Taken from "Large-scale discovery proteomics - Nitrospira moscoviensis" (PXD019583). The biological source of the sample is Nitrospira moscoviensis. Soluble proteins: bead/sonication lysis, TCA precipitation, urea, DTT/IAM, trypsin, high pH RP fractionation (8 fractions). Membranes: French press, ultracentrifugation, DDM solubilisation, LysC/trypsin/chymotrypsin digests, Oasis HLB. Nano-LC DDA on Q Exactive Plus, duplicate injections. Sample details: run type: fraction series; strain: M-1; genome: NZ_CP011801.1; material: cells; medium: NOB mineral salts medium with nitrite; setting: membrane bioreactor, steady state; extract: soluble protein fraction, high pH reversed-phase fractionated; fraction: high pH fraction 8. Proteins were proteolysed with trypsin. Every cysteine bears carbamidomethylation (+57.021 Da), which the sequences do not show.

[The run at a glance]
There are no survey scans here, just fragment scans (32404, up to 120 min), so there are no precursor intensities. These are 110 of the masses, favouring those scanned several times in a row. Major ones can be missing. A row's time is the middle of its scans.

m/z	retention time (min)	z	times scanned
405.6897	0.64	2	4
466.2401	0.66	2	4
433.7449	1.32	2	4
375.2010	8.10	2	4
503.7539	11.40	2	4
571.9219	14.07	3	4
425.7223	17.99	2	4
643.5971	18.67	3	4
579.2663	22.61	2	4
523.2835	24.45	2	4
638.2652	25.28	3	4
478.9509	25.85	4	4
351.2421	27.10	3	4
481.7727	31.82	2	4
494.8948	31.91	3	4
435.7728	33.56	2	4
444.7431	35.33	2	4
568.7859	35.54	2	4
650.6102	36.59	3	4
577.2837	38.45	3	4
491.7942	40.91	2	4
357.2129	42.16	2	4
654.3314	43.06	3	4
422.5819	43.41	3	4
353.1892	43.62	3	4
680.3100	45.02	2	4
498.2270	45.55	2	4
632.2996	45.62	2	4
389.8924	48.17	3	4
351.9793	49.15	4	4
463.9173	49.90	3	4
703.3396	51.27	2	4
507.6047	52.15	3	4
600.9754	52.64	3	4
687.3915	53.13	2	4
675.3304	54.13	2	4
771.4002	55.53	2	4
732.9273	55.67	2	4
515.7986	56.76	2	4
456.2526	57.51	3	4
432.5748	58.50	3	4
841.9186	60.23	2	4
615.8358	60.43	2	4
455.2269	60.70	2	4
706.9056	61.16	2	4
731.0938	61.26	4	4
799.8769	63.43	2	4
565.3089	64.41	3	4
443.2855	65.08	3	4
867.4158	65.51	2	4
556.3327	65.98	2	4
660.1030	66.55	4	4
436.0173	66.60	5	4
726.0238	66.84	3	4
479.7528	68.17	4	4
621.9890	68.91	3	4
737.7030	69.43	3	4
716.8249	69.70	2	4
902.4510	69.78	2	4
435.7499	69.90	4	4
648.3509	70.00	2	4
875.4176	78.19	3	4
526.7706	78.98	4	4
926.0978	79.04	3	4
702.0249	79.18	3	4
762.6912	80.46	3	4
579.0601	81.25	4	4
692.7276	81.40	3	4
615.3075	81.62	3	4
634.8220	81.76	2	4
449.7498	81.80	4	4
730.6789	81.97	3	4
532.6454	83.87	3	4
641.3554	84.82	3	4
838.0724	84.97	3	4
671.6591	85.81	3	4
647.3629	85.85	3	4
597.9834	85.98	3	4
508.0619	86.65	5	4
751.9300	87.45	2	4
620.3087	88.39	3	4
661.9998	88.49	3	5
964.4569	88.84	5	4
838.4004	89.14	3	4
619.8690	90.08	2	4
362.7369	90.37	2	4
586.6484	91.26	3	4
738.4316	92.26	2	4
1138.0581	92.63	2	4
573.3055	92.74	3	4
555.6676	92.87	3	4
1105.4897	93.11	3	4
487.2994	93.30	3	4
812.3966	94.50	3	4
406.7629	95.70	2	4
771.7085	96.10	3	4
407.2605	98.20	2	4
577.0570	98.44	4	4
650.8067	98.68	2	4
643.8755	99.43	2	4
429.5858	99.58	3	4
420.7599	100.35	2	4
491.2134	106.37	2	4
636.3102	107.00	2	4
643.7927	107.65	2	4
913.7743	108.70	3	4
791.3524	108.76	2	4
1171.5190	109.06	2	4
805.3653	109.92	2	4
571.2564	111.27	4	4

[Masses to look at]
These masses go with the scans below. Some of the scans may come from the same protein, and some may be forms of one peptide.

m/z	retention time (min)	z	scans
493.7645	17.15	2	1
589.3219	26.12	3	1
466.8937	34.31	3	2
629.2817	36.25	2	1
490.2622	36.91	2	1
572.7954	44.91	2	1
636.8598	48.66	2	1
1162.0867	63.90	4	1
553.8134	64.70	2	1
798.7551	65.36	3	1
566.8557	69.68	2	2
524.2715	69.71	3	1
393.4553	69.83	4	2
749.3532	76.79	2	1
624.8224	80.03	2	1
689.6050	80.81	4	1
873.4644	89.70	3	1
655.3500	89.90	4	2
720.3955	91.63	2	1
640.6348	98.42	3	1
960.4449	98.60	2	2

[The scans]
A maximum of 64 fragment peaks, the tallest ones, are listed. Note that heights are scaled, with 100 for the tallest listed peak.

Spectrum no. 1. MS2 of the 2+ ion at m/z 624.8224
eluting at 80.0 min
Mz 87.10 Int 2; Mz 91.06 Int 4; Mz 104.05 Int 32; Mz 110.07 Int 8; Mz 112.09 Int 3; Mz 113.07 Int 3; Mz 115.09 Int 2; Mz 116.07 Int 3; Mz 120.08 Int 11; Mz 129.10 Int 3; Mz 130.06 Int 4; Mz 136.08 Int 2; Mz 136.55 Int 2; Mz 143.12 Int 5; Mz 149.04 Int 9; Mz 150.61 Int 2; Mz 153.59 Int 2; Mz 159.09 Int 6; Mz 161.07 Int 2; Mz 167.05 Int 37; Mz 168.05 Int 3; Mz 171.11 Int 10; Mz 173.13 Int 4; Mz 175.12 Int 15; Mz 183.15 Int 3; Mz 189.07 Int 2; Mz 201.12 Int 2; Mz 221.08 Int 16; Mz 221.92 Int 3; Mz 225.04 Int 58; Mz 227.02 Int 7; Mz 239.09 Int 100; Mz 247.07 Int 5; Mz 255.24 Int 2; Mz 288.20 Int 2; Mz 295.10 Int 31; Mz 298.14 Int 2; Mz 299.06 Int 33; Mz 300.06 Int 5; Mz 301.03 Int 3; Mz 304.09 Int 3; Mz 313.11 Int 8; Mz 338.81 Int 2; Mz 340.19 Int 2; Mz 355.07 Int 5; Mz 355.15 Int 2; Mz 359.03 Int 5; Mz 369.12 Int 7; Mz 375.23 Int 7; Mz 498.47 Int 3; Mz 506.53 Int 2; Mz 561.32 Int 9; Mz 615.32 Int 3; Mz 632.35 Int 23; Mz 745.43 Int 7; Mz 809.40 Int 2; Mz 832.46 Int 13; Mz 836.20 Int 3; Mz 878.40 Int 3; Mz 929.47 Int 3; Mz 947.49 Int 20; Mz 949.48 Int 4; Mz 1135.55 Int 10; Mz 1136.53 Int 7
Peak assignments: 175.12 [y1 +R]; 288.20 [y2 +L]; 375.23 [y3 +S]; 561.32 [y4 +W]; 632.35 [y5 +A]; 745.43 [y6 +I]; 832.46 [y7 +S]; 947.49 [y8 +D]; 1135.55 [y10 +GM]; 171.11 [b2 +LG]; 615.32 [y5-NH3]; 929.47 [y8-H2O]; 143.12 [a2]; 304.09 [GMD internal]; 104.05 [immonium M]; 112.09 [immonium R-NH3]; 159.09 [immonium W]
Proposed sequence: LGMDSIAWSLR (99%)
Protein: Methyltransferase type 11 domain-containing protein (NITMOv2_3505, A0A0K2GH13)

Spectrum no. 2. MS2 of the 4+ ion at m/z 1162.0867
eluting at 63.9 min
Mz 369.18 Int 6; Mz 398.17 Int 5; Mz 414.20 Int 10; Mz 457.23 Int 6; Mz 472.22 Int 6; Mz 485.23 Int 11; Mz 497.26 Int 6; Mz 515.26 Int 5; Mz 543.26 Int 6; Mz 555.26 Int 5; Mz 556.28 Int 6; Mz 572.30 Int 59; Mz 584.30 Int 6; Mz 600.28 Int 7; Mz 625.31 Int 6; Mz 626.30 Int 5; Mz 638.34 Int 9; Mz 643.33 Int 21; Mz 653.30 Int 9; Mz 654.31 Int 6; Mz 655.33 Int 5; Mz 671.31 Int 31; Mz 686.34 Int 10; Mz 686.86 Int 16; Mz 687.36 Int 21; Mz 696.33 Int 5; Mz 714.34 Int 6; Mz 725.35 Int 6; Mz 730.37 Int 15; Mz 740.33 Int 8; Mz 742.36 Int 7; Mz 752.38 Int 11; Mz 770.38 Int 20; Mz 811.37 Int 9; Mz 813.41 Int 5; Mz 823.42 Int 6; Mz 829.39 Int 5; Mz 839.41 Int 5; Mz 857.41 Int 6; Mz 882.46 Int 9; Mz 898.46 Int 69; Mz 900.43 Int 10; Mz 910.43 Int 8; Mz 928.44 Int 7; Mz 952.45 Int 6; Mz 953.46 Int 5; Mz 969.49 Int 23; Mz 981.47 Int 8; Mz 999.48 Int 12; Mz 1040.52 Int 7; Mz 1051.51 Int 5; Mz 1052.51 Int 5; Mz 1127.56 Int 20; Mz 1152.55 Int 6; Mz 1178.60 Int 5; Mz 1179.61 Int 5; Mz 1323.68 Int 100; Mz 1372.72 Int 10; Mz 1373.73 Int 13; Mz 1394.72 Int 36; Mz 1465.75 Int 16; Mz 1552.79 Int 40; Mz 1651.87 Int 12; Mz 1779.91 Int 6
Peak assignments: none
Proposed sequence: unidentified

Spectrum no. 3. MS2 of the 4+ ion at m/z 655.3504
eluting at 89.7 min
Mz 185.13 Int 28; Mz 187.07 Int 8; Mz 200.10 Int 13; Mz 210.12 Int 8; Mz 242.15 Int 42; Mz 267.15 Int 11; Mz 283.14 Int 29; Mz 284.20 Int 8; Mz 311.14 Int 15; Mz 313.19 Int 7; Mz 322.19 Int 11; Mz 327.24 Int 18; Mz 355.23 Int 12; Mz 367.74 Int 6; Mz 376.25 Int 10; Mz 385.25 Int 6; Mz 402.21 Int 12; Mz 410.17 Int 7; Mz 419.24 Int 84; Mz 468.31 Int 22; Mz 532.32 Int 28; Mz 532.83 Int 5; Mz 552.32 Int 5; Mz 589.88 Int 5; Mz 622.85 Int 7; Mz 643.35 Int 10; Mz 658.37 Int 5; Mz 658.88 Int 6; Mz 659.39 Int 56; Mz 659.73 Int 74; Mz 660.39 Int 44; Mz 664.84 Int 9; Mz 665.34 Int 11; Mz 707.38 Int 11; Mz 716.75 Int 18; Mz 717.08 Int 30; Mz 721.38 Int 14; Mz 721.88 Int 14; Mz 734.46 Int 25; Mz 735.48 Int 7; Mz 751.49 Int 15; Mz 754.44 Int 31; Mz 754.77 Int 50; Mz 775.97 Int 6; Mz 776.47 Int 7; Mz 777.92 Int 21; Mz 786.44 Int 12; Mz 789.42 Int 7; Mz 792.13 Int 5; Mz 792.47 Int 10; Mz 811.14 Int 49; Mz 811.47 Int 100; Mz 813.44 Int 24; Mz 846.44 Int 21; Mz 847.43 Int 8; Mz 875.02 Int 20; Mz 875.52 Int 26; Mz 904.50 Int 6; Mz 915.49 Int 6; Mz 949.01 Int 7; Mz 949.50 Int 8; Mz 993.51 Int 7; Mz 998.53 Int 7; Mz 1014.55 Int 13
Peak assignments: 322.19 [y2 +FR]; 419.24 [y3 +P]; 210.12 [y3++]; 532.32 [y4 +L]; 789.42 [y6 +EQ]; 846.44 [y7 +G]; 993.51 [y8 +F]; 949.01 [y16++]; 311.14 [b2 +FY]; 664.84 [b11++]; 721.38 [b12++ +I]; 777.92 [b13++ +L]; 813.44 [b14++ +A]; 915.49 [b16++ +FG]; 402.21 [y3-NH3]; 643.35 [y5-NH3]; 283.14 [a2]; 313.19 [AQL internal]; 665.34 [b11++ iso1]; 721.88 [b12++ iso1]
Proposed sequence: FYAQLVHDRPTILAFGEQLPFR (99%)
Protein: Methyltransferase type 11 domain-containing protein (NITMOv2_3505, A0A0K2GH13)

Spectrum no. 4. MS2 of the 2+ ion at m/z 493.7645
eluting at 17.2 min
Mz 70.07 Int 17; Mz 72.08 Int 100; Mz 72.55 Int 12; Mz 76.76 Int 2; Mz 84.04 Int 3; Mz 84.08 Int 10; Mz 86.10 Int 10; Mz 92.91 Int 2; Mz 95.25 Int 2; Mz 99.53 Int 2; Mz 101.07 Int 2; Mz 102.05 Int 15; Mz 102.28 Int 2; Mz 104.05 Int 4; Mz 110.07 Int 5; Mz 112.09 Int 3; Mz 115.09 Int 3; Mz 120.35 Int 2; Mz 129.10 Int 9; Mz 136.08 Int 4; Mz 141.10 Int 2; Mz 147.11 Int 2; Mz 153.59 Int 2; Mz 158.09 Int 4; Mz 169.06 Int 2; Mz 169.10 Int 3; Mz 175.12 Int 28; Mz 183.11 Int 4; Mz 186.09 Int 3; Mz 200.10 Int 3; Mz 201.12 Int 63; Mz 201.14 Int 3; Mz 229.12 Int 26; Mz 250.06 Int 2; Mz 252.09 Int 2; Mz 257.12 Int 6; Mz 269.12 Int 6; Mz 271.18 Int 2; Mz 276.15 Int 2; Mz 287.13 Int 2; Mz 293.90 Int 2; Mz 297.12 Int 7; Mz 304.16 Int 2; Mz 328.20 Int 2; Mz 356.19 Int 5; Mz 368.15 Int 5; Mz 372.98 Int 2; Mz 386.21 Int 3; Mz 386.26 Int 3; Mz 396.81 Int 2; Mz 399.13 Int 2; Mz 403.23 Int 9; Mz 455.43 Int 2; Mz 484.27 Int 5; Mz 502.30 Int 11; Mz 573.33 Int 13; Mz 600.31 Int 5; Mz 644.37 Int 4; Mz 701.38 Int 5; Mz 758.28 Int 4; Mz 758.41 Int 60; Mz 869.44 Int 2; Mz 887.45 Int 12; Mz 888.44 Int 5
Peak assignments: 175.12 [y1 +R]; 304.16 [y2 +E]; 403.23 [y3 +V]; 502.30 [y4 +V]; 573.33 [y5 +A]; 644.37 [y6 +A]; 758.41 [y8 +GG]; 887.45 [y9 +E]; 229.12 [b2 +VE]; 158.09 [y1-NH3]; 287.13 [y2-NH3]; 386.21 [y3-NH3]; 869.44 [y9-H2O]; 201.12 [a2]; 186.09 [GGA internal]; 200.10 [GAA internal]; 257.12 [GGAA internal]; 72.08 [immonium V]; 84.04 [immonium E-H2O]; 102.05 [immonium E]; 112.09 [immonium R-NH3]
Proposed sequence: VEGGAAVVER (99%)
Protein: 3-methyl-2-oxobutanoate hydroxymethyltransferase (panB, A0A0K2G807)

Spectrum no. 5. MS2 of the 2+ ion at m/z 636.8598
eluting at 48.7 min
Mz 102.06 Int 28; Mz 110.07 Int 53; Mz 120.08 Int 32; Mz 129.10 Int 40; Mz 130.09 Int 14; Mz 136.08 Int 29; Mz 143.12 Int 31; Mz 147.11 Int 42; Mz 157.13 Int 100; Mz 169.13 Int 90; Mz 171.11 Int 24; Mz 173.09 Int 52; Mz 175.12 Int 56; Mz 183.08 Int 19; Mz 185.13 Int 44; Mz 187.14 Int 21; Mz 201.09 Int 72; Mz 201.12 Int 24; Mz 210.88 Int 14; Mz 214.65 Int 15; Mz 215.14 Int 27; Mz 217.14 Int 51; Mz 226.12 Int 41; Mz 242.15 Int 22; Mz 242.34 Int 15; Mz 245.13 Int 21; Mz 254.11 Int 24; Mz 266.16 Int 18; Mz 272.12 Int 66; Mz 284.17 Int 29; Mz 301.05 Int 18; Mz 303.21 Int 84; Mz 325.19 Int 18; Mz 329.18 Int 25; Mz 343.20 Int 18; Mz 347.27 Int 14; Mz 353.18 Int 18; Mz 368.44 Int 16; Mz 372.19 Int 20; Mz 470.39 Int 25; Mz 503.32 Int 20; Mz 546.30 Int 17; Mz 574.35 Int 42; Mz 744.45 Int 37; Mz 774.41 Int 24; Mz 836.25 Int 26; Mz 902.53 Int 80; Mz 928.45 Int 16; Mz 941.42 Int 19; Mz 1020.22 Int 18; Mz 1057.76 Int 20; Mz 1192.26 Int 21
Peak assignments: 147.11 [y1 +K]; 503.32 [y5]; 574.35 [y6 +A]; 744.45 [y8 +AV]; 902.53 [y10 +SA]; 201.09 [b2 +EA]; 272.12 [b3 +A]; 129.10 [y1-H2O]; 130.09 [y1-NH3]; 183.08 [b2-H2O]; 254.11 [b3-H2O]; 353.18 [b4-H2O]; 102.06 [a1]; 173.09 [a2]; 242.15 [AAV internal]; 329.18 [AAVS internal]
Proposed sequence: EAAVSAAVAGSLVK (99%)
Protein: Protein CbbQ (cbbQ, A0A0K2GIM7)

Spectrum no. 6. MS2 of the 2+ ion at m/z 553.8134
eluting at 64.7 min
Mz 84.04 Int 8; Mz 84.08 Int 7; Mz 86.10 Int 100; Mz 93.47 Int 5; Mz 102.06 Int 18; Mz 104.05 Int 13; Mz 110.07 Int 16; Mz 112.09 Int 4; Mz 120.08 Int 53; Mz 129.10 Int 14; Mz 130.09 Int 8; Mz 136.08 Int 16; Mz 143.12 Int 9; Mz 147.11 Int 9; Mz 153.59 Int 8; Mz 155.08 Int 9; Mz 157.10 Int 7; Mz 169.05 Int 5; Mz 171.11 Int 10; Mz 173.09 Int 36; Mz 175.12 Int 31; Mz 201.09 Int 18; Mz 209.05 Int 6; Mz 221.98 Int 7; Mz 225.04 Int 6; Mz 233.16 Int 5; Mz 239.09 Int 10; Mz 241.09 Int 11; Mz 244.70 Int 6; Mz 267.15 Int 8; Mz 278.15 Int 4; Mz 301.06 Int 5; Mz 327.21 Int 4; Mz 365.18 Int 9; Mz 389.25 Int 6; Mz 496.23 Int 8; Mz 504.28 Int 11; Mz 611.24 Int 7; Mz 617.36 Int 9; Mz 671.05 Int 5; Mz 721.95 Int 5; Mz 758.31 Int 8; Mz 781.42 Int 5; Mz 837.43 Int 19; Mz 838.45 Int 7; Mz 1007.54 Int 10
Peak assignments: 175.12 [y1 +R]; 504.28 [y4 +TLD]; 617.36 [y5 +L]; 837.43 [y7 +GY]; 1007.54 [y9 +GL]; 157.10 [b2 +VG]; 327.21 [b4 +LG]; 129.10 [a2]; 86.10 [immonium L/I]; 112.09 [immonium R-NH3]; 136.08 [immonium Y]
Proposed sequence: VGLGYLTLDR (99%)
Protein: UvrABC system protein A (uvrA, A0A0K2GG96)

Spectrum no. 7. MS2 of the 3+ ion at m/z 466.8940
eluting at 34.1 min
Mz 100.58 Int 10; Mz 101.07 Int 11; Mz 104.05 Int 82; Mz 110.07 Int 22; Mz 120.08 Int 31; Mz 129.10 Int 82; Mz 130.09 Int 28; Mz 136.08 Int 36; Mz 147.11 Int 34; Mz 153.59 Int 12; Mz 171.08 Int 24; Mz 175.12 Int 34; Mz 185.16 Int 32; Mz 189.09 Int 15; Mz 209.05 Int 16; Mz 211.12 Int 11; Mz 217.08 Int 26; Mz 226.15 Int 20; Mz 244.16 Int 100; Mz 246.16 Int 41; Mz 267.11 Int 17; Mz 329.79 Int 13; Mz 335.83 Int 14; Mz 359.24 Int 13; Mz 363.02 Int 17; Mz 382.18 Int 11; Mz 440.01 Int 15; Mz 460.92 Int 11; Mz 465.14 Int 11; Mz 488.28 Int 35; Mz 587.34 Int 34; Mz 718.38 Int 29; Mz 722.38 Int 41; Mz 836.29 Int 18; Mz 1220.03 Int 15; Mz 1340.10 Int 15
Peak assignments: none
Proposed sequence: unknown

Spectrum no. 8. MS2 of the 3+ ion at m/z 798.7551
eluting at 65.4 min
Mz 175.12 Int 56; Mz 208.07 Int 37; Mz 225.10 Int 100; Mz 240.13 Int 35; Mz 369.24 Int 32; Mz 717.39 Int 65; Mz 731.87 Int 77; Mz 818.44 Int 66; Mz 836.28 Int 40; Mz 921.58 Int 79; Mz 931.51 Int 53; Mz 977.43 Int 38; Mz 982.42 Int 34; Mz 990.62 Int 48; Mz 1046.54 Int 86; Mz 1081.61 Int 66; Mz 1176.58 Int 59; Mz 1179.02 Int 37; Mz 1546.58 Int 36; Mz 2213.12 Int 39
Peak assignments: 175.12 [y1 +R]; 717.39 [y7]; 931.51 [y9 +LT]; 1046.54 [y10 +D]; 921.58 [b9]; 1081.61 [b10 +C]; 731.87 [b13++ +HED]
Proposed sequence: LGRPLITVACHEDLTASDLVGR via the M+1 peak (90%)
Protein: Protein CbbQ (cbbQ, A0A0K2GIM7)

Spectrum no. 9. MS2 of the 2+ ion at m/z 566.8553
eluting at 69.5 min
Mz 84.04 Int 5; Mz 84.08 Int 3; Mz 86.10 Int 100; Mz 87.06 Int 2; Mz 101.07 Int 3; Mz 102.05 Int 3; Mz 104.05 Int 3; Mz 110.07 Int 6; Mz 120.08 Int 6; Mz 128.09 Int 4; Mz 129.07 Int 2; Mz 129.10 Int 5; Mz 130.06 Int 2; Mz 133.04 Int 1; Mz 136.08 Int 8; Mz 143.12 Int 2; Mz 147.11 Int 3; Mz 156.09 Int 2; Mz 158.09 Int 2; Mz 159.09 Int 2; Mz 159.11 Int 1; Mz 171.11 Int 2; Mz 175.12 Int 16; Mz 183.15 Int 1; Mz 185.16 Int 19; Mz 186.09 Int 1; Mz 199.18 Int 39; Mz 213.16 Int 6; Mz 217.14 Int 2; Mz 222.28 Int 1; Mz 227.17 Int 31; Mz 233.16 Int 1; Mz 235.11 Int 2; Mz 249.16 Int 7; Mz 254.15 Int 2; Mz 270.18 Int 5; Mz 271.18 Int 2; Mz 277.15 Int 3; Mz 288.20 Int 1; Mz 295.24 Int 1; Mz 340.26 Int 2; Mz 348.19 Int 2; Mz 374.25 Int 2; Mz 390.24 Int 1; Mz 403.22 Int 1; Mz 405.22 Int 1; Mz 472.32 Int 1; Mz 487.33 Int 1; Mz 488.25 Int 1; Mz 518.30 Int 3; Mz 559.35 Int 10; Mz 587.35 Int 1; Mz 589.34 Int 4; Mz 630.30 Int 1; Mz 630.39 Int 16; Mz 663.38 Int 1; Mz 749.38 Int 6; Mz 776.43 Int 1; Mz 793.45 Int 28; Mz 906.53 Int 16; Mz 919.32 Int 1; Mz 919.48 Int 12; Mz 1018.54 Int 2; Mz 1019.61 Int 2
Peak assignments: 175.12 [y1 +R]; 288.20 [y2 +I]; 559.35 [y5 +GTL]; 630.39 [y6 +A]; 793.45 [y7 +Y]; 906.53 [y8 +I]; 227.17 [b2 +LL]; 340.26 [b3 +I]; 158.09 [y1-NH3]; 271.18 [y2-NH3]; 776.43 [y7-NH3]; 199.18 [a2]; 101.07 [AG-CO internal]; 129.07 [AG internal]; 235.11 [YA internal]; 249.16 [IY-CO internal]; 277.15 [IY internal]; 348.19 [IYA internal]; 390.24 [LIY internal]; 86.10 [immonium L/I]; 136.08 [immonium Y]
Proposed sequence: LLIYAGTLIR (99%)
Protein: Protein CbbQ (cbbQ, A0A0K2GIM7)

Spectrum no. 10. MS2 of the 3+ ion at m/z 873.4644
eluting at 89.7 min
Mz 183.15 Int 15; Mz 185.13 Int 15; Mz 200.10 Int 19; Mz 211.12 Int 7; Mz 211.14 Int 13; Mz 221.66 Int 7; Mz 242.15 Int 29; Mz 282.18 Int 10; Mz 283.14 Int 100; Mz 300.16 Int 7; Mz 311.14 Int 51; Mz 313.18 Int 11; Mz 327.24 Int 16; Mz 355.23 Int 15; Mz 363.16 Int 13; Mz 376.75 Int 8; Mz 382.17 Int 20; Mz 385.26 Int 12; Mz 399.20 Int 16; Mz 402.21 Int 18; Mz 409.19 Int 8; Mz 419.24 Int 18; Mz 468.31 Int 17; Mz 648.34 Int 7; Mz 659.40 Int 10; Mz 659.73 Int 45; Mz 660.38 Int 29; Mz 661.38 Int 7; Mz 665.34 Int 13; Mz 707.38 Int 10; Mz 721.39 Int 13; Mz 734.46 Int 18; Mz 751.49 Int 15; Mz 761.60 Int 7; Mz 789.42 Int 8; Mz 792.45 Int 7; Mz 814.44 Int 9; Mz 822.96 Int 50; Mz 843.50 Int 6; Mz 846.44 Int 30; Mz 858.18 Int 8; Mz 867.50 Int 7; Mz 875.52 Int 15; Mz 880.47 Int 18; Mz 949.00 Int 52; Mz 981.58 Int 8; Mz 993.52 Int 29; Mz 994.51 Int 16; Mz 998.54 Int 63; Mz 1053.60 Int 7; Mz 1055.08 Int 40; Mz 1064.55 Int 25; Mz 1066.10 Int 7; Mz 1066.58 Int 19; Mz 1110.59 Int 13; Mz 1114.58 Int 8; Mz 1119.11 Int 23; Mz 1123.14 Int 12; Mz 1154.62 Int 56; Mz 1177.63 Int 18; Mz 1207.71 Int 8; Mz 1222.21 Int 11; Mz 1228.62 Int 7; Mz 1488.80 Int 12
The same neutral mass as scan 3, in a different charge state and at about the same time. Shared peaks include scan 3's b2, b12++, y3, y6, y7, y8 and y16++.
Peak assignments: 419.24 [y3 +PFR]; 660.38 [y5 +QL]; 789.42 [y6 +E]; 846.44 [y7 +G]; 993.52 [y8 +F]; 1064.55 [y9 +A]; 1177.63 [y10 +L]; 1488.80 [y13 +PTI]; 822.96 [y14++ +R]; 880.47 [y15++ +D]; 949.00 [y16++ +H]; 998.54 [y17++ +V]; 1055.08 [y18++ +L]; 1119.11 [y19++ +Q]; 1154.62 [y20++ +A]; 311.14 [b2 +FY]; 382.17 [b3 +A]; 721.39 [b12++]; 402.21 [y3-NH3]; 1110.59 [y19-NH3++]; 283.14 [a2]; 183.15 [LP-CO internal]; 185.13 [LA internal]; 200.10 [AQ internal]; 211.14 [LP internal]; 242.15 [QL internal]; 313.18 [AQL internal]; 363.16 [YAQ internal]; 409.19 [HDR internal]
Proposed sequence: FYAQLVHDRPTILAFGEQLPFR (99%)
Protein: Methyltransferase type 11 domain-containing protein (NITMOv2_3505, A0A0K2GH13)

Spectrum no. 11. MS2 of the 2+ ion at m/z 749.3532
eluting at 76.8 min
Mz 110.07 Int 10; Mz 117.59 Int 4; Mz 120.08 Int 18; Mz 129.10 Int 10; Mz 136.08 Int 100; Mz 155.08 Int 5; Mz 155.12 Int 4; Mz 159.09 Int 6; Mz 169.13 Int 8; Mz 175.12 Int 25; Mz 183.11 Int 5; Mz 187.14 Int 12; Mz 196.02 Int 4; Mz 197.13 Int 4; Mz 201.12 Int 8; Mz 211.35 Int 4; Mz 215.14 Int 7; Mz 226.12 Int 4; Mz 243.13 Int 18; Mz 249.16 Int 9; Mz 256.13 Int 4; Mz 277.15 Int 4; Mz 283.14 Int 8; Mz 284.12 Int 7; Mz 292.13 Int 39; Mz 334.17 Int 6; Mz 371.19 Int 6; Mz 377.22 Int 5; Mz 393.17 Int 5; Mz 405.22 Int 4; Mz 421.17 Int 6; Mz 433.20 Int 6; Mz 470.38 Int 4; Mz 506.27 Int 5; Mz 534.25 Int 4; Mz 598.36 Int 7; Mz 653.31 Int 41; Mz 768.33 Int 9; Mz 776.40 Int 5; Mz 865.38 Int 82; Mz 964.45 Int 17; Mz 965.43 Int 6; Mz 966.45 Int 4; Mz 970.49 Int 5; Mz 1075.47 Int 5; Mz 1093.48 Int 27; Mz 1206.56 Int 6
Peak assignments: 175.12 [y1 +R]; 653.31 [y5]; 768.33 [y6 +D]; 865.38 [y7 +P]; 433.20 [y7++]; 964.45 [y8 +V]; 1093.48 [y9 +E]; 1206.56 [y10 +I]; 292.13 [b3 +AGY]; 405.22 [b4 +I]; 534.25 [b5 +E]; 1075.47 [y9-H2O]; 169.13 [VP-CO internal]; 197.13 [VP internal]; 215.14 [IE-CO internal]; 243.13 [IE internal]; 249.16 [YI-CO internal]; 277.15 [YI internal]; 284.12 [PDA internal]; 334.17 [GYI internal]; 120.08 [immonium F]; 136.08 [immonium Y]
Proposed sequence: AGYIEVPDAFMER (99%)
Protein: Methyltransferase type 11 domain-containing protein (NITMOv2_3505, A0A0K2GH13)

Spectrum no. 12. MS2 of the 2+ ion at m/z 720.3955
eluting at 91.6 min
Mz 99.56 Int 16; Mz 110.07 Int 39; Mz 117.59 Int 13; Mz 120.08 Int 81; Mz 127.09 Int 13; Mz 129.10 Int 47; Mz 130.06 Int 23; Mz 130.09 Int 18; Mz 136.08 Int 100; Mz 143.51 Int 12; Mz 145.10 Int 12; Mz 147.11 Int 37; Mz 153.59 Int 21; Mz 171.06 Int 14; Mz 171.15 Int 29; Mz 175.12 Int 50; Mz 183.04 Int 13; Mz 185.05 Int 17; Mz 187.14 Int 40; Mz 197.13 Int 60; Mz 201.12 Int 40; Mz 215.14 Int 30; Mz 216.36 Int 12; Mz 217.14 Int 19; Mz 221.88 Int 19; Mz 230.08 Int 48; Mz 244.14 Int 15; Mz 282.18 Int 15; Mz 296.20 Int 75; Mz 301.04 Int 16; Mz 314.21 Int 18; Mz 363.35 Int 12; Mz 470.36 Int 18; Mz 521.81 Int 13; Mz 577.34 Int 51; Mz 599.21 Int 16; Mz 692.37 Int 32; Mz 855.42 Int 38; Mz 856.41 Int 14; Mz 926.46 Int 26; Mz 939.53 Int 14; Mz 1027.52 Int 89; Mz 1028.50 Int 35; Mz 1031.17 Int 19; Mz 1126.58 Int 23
Peak assignments: 175.12 [y1 +R]; 577.34 [y5]; 692.37 [y6 +D]; 855.42 [y7 +Y]; 926.46 [y8 +A]; 1027.52 [y9 +T]; 1126.58 [y10 +V]; 215.14 [b2 +LT]; 314.21 [b3 +V]; 197.13 [b2-H2O]; 296.20 [b3-H2O]; 187.14 [a2]; 201.12 [TV internal]; 120.08 [immonium F]; 136.08 [immonium Y]
Proposed sequence: LTVVTAYDALFAR (99%)
Protein: 3-methyl-2-oxobutanoate hydroxymethyltransferase (panB, A0A0K2G807)

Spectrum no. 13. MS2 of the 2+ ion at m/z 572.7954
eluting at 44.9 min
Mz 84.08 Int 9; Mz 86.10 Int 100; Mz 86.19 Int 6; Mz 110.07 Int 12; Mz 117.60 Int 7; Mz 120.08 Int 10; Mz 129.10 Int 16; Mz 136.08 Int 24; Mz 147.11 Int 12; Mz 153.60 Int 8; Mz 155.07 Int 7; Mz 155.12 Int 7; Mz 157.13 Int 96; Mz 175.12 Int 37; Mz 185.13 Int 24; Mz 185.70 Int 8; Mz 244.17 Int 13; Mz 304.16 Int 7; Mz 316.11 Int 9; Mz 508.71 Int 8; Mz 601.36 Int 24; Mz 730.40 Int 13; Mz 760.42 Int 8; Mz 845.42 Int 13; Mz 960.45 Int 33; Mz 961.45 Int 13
Peak assignments: 175.12 [y1 +R]; 304.16 [y2 +E]; 601.36 [y5 +AII]; 730.40 [y6 +E]; 845.42 [y7 +D]; 960.45 [y8 +D]; 185.13 [b2 +AL]; 157.13 [a2]; 316.11 [DEA internal]; 86.10 [immonium L/I]
Proposed sequence: ALDDEAIIER (99%)
Protein: DNA-3-methyladenine glycosylase II (mag, A0A0K2G7B4)

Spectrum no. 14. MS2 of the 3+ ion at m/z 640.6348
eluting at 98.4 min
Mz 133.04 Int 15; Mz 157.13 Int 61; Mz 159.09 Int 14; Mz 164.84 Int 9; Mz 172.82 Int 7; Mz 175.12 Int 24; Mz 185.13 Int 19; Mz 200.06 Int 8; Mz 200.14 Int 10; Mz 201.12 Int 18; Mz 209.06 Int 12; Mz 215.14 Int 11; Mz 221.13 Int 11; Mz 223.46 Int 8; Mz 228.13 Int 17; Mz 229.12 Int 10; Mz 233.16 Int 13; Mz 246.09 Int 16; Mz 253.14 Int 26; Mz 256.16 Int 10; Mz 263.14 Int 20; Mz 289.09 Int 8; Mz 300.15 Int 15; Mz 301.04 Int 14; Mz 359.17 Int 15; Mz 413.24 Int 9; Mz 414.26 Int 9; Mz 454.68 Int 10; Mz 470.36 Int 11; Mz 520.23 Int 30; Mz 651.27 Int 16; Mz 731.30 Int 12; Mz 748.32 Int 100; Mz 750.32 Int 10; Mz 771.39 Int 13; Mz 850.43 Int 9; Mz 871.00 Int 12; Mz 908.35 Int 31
Peak assignments: 175.12 [y1 +R]; 520.23 [y4 +CQG]; 651.27 [y5 +M]; 748.32 [y6 +P]; 908.35 [y7 +C]; 454.68 [y7++]; 185.13 [b2 +AI]; 300.15 [b3 +D]; 413.24 [b4 +L]; 771.39 [b7 +MNL]; 157.13 [a2]; 200.14 [NL-CO internal]; 201.12 [ID-CO internal]; 228.13 [NL internal]; 229.12 [ID internal]; 246.09 [MN internal]; 289.09 [QC internal]; 359.17 [LMN internal]; 133.04 [immonium C(cam)]
Proposed sequence: AIDLMNLLQCPMCQGR (99%)
Protein: Methyltransferase type 11 domain-containing protein (NITMOv2_3505, A0A0K2GH13)

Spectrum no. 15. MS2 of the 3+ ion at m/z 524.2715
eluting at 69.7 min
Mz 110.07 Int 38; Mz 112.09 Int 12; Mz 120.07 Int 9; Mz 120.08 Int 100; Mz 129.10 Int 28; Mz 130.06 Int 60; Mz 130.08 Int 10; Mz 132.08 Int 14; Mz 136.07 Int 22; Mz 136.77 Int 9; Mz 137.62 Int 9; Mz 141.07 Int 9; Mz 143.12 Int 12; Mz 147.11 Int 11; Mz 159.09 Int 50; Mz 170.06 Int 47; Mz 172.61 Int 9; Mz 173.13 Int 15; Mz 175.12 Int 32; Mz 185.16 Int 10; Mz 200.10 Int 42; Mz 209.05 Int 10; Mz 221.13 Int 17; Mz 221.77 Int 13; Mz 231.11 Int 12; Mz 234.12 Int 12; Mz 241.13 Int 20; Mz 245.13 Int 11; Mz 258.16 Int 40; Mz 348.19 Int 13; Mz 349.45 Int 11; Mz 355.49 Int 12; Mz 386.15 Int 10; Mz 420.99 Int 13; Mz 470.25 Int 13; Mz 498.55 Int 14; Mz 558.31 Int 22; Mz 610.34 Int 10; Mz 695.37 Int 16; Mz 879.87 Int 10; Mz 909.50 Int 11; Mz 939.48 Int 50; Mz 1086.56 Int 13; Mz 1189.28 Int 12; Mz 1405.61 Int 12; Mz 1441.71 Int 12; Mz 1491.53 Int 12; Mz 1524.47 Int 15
Peak assignments: 175.12 [y1 +R]; 558.31 [y4 +FHV]; 695.37 [y5 +H]; 348.19 [y5++]; 939.48 [y7 +PF]; 470.25 [y7++]; 1086.56 [y8 +F]; 258.16 [a2]; 200.10 [AQ internal]; 245.13 [FP internal]; 110.07 [immonium H]; 112.09 [immonium R-NH3]; 120.08 [immonium F]; 159.09 [immonium W]
Proposed sequence: WVAQFPFHFHVR (90%)
Protein: Methyltransferase type 11 domain-containing protein (NITMOv2_3505, A0A0K2GH13)

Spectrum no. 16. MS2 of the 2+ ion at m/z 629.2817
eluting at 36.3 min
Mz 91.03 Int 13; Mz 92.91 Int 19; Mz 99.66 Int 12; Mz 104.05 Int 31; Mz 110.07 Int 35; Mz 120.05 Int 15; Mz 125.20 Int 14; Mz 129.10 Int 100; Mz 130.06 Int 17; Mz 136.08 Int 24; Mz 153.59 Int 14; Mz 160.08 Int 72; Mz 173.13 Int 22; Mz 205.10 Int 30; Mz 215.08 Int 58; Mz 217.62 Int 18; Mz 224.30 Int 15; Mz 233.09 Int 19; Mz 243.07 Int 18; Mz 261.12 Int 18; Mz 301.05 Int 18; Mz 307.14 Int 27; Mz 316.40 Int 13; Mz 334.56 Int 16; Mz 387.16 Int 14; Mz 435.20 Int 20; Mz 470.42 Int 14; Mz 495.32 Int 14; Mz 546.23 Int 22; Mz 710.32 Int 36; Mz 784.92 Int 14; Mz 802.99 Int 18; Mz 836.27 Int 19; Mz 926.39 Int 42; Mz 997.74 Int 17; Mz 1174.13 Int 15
Peak assignments: 307.14 [y2 +CK]; 435.20 [y3 +Q]; 710.32 [y5 +FQ]; 926.39 [y7 +SE]; 233.09 [b2 +MT]; 129.10 [y1-H2O]; 546.23 [y4-NH3]; 215.08 [b2-H2O]; 205.10 [a2]; 104.05 [immonium M]
Proposed sequence: MTVSEFQQCK (99%)
Protein: 3-methyl-2-oxobutanoate hydroxymethyltransferase (panB, A0A0K2G807)

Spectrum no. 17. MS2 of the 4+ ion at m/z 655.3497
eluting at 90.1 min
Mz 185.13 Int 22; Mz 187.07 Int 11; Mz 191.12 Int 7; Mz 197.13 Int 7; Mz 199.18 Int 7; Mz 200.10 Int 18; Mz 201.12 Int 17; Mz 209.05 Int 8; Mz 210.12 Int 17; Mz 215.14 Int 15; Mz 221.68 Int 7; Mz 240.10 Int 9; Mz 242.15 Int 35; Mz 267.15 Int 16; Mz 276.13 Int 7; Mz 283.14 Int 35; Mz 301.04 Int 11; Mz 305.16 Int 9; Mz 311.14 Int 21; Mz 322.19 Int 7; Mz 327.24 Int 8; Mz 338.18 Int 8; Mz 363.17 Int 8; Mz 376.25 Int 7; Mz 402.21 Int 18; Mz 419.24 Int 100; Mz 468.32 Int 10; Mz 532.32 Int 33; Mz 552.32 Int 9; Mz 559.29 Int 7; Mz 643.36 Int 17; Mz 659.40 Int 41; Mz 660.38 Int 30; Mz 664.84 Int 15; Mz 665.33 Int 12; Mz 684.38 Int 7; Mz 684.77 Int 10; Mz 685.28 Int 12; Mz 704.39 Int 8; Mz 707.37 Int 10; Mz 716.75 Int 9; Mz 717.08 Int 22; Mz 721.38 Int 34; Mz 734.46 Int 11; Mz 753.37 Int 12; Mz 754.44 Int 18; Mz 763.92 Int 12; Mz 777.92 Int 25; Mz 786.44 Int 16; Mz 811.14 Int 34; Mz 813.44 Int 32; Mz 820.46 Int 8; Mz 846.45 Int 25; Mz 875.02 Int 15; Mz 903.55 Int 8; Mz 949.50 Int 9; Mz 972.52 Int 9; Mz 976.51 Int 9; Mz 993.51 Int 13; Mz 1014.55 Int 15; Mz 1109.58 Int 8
Same neutral mass as scan 10, at another charge and at about the same time. The peaks in common include that scan's b2, b12++, y3, y5, y7 and y8.
Peak assignments: 322.19 [y2 +FR]; 419.24 [y3 +P]; 210.12 [y3++]; 532.32 [y4 +L]; 660.38 [y5 +Q]; 846.45 [y7 +GE]; 993.51 [y8 +F]; 311.14 [b2 +FY]; 664.84 [b11++]; 721.38 [b12++ +I]; 777.92 [b13++ +L]; 813.44 [b14++ +A]; 305.16 [y2-NH3]; 402.21 [y3-NH3]; 643.36 [y5-NH3]; 283.14 [a2]; 185.13 [LA internal]; 187.07 [GE internal]; 197.13 [TI-H2O internal]; 200.10 [AQ internal]; 215.14 [TI internal]; 242.15 [QL internal]; 276.13 [AFG internal]; 363.17 [YAQ internal]
Proposed sequence: FYAQLVHDRPTILAFGEQLPFR (90%)
Protein: Methyltransferase type 11 domain-containing protein (NITMOv2_3505, A0A0K2GH13)

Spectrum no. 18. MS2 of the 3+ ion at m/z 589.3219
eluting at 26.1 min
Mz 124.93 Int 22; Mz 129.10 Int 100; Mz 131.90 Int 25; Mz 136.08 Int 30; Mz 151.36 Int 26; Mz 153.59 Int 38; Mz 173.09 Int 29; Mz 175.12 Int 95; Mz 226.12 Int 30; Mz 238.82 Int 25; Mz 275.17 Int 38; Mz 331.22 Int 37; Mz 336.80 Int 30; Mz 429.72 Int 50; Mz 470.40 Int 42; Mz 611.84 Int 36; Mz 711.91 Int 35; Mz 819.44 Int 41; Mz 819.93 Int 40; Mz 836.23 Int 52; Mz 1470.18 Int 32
Peak assignments: 175.12 [y1 +R]; 331.22 [y2 +R]; 429.72 [y7++]; 819.44 [y14++]; 173.09 [b3++ +KDT]; 226.12 [b2-H2O]
Proposed sequence: KDTTVIIHPLSDDRR (90%)
Protein: Protein CbbQ (cbbQ, A0A0K2GIM7)

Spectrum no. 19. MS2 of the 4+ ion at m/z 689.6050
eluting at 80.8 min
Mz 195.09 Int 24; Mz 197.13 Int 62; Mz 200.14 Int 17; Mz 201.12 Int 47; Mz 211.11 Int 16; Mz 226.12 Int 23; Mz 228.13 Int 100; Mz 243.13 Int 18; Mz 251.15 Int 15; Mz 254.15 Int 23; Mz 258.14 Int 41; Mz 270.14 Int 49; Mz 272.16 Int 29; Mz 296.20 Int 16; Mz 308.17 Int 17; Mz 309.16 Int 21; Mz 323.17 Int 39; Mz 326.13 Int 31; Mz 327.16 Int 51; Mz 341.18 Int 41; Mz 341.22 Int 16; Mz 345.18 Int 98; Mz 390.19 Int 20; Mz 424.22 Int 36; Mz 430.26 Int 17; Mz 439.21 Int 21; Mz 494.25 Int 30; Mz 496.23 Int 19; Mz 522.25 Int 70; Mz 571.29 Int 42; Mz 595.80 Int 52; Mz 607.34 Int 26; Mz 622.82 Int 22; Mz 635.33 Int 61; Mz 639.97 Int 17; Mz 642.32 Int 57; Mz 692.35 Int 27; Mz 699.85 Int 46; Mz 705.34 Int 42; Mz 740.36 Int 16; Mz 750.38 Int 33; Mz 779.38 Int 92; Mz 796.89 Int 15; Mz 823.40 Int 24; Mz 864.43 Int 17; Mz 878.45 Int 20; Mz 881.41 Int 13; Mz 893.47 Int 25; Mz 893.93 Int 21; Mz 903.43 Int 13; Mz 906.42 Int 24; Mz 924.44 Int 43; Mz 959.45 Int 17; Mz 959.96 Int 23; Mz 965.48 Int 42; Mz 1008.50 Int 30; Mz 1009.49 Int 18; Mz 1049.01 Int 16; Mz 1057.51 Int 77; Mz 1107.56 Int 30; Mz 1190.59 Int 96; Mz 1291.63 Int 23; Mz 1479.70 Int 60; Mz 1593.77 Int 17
Peak assignments: 424.22 [y4]; 571.29 [y5 +F]; 642.32 [y6 +A]; 779.38 [y7 +H]; 390.19 [y7++]; 878.45 [y8 +V]; 965.48 [y9 +S]; 1190.59 [y11 +PQ]; 595.80 [y11++]; 1291.63 [y12 +T]; 1479.70 [y14 +GM]; 740.36 [y14++]; 796.89 [y15++ +L]; 893.93 [y17++ +GH]; 959.45 [y18++ +M]; 639.97 [y18+++]; 1057.51 [y20++ +PV]; 705.34 [y20+++]; 272.16 [b3 +AIS]; 1049.01 [y20-NH3++]; 254.15 [b3-H2O]; 341.18 [b4-H2O]; 258.14 [SIG internal]; 308.17 [GHL internal]; 309.16 [TPQ-H2O internal]; 326.13 [MGH internal]; 327.16 [TPQ internal]; 345.18 [SSIG internal]; 439.21 [MGHL internal]; 522.25 [PVMGH internal]; 635.33 [PVMGHL internal]; 959.96 [y18++ iso1]
Proposed sequence: AISSIGIPVMGHLGMTPQSVHAFGGYK (99%)
Protein: 3-methyl-2-oxobutanoate hydroxymethyltransferase (panB, A0A0K2G807)

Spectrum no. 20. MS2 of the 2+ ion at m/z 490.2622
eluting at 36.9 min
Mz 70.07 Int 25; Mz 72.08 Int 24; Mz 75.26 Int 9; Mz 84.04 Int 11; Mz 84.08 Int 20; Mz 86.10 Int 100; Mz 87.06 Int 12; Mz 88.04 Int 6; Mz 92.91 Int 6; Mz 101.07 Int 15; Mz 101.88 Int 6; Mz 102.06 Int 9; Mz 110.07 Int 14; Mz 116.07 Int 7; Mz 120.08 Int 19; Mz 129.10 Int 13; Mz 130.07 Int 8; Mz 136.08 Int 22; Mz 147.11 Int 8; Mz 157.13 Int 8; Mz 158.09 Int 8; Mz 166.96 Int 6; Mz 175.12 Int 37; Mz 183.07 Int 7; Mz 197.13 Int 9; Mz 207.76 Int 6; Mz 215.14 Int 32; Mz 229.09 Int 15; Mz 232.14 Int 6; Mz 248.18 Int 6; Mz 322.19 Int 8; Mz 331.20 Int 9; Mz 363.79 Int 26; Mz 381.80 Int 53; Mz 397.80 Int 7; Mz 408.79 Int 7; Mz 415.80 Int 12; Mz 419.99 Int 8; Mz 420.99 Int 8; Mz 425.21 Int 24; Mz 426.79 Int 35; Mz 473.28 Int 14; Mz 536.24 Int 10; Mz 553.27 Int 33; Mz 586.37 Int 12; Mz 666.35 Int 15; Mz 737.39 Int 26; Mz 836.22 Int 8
Peak assignments: 175.12 [y1 +R]; 425.21 [y3 +SY]; 553.27 [y4 +Q]; 666.35 [y5 +L]; 737.39 [y6 +A]; 158.09 [y1-NH3]; 536.24 [y4-NH3]; 102.06 [a1]; 215.14 [a2]; 84.04 [immonium E-H2O]; 86.10 [immonium L/I]; 101.07 [immonium Q]; 136.08 [immonium Y]
Proposed sequence: ELALQSYR (99%)
Protein: Protein CbbQ (cbbQ, A0A0K2GIM7)

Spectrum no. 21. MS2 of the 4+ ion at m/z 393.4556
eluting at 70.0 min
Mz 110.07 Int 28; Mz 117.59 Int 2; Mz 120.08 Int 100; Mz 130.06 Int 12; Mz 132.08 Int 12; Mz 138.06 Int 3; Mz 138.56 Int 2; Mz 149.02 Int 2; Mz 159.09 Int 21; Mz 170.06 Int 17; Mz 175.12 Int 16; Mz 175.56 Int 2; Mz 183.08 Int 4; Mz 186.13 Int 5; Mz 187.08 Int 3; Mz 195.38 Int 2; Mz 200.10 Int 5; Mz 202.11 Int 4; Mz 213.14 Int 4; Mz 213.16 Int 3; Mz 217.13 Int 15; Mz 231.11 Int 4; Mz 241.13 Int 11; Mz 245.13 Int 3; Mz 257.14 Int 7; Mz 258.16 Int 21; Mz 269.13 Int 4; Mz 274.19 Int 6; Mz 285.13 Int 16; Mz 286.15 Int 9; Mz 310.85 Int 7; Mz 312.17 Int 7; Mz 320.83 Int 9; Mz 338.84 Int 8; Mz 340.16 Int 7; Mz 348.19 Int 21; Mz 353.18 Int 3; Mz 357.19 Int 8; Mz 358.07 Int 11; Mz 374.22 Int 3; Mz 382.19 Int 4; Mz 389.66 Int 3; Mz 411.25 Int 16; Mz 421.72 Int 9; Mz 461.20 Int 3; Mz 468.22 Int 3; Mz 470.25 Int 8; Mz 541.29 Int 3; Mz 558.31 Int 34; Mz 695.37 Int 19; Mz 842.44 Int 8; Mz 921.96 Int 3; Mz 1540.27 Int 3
Same neutral mass as scan 15, in a different charge state and at about the same time. The peaks in common include that scan's y1, y4, y5, y5++ and y7++.
Peak assignments: 175.12 [y1 +R]; 274.19 [y2 +V]; 411.25 [y3 +H]; 558.31 [y4 +F]; 695.37 [y5 +H]; 348.19 [y5++]; 842.44 [y6 +F]; 421.72 [y6++]; 470.25 [y7++ +P]; 286.15 [b2 +WV]; 357.19 [b3 +A]; 541.29 [y4-NH3]; 468.22 [b4-NH3]; 258.16 [a2]; 200.10 [AQ internal]; 217.13 [FP-CO internal]; 245.13 [FP internal]; 257.14 [FH-CO internal]; 285.13 [FH internal]; 382.19 [PFH internal]; 110.07 [immonium H]; 120.08 [immonium F]; 159.09 [immonium W]
Proposed sequence: WVAQFPFHFHVR (99%)
Protein: Methyltransferase type 11 domain-containing protein (NITMOv2_3505, A0A0K2GH13)

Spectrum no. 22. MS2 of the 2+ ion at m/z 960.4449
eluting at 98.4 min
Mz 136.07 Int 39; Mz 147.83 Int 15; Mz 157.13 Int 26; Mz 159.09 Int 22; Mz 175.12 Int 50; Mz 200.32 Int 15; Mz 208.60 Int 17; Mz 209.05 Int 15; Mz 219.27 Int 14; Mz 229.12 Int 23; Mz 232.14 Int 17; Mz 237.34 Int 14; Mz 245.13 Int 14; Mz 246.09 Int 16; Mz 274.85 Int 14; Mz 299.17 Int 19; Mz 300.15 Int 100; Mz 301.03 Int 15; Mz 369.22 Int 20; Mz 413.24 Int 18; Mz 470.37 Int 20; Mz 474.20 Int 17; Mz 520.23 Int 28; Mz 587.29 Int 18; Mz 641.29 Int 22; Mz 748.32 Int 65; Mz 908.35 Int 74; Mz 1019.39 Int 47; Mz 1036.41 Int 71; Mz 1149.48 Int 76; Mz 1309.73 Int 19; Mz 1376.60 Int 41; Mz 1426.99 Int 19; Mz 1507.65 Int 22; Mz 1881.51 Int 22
Same neutral mass as scan 14, in a different charge state and at about the same time. Recurring here: that scan's b3, b4, y1, y4, y6 and y7.
Peak assignments: 175.12 [y1 +R]; 232.14 [y2 +G]; 520.23 [y4 +CQ]; 748.32 [y6 +PM]; 908.35 [y7 +C]; 1036.41 [y8 +Q]; 1149.48 [y9 +L]; 1376.60 [y11 +NL]; 1507.65 [y12 +M]; 300.15 [b3 +AID]; 413.24 [b4 +L]; 641.29 [b6-NH3]; 157.13 [a2]; 229.12 [ID internal]; 245.13 [LM internal]; 246.09 [MN internal]
Proposed sequence: AIDLMNLLQCPMCQGR (99%)
Protein: Methyltransferase type 11 domain-containing protein (NITMOv2_3505, A0A0K2GH13)

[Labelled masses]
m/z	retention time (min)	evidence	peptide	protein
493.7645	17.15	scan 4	VEGGAAVVER	panB
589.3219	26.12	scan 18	KDTTVIIHPLSDDRR	cbbQ
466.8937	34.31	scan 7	no label	-
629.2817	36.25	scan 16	MTVSEFQQCK	panB
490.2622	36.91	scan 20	ELALQSYR	cbbQ
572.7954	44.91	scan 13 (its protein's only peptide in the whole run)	ALDDEAIIER	mag (rests on one peptide)
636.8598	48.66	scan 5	EAAVSAAVAGSLVK	cbbQ
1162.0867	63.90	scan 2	no label	-
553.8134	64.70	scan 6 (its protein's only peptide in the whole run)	VGLGYLTLDR	uvrA (rests on one peptide)
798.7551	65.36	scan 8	LGRPLITVACHEDLTASDLVGR via the M+1 peak	cbbQ
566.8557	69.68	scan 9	LLIYAGTLIR	cbbQ
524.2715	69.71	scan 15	WVAQFPFHFHVR	Methyltransferase type 11 domain-containing protein (A0A0K2GH13)
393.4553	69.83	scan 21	WVAQFPFHFHVR	Methyltransferase type 11 domain-containing protein (A0A0K2GH13)
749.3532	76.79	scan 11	AGYIEVPDAFMER	Methyltransferase type 11 domain-containing protein (A0A0K2GH13)
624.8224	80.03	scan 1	LGMDSIAWSLR	Methyltransferase type 11 domain-containing protein (A0A0K2GH13)
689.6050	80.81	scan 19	AISSIGIPVMGHLGMTPQSVHAFGGYK	panB
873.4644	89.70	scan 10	FYAQLVHDRPTILAFGEQLPFR	Methyltransferase type 11 domain-containing protein (A0A0K2GH13)
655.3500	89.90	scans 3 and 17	FYAQLVHDRPTILAFGEQLPFR	Methyltransferase type 11 domain-containing protein (A0A0K2GH13)
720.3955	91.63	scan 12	LTVVTAYDALFAR	panB
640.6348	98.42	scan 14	AIDLMNLLQCPMCQGR	Methyltransferase type 11 domain-containing protein (A0A0K2GH13)
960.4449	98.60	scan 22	AIDLMNLLQCPMCQGR	Methyltransferase type 11 domain-containing protein (A0A0K2GH13)

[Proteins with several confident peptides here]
- Scans 1, 3, 10, 11, 14, 15, 17, 21 and 22: 5 peptides of Methyltransferase type 11 domain-containing protein (NITMOv2_3505, A0A0K2GH13). These scans cover residues 7-17, 56-77, 109-121, 168-179 and 242-257 of its 291 residues.
- Scans 4, 12, 16 and 19: 4 peptides of 3-methyl-2-oxobutanoate hydroxymethyltransferase (panB, A0A0K2G807). These scans cover residues 1-10, 15-27, 110-119 and 122-148 of its 261 residues.
- Scans 5, 8, 9, 18 and 20: 5 peptides of Protein CbbQ (cbbQ, A0A0K2GIM7). These scans cover residues 7-14, 62-83, 118-132, 194-207 and 228-237 of its 272 residues.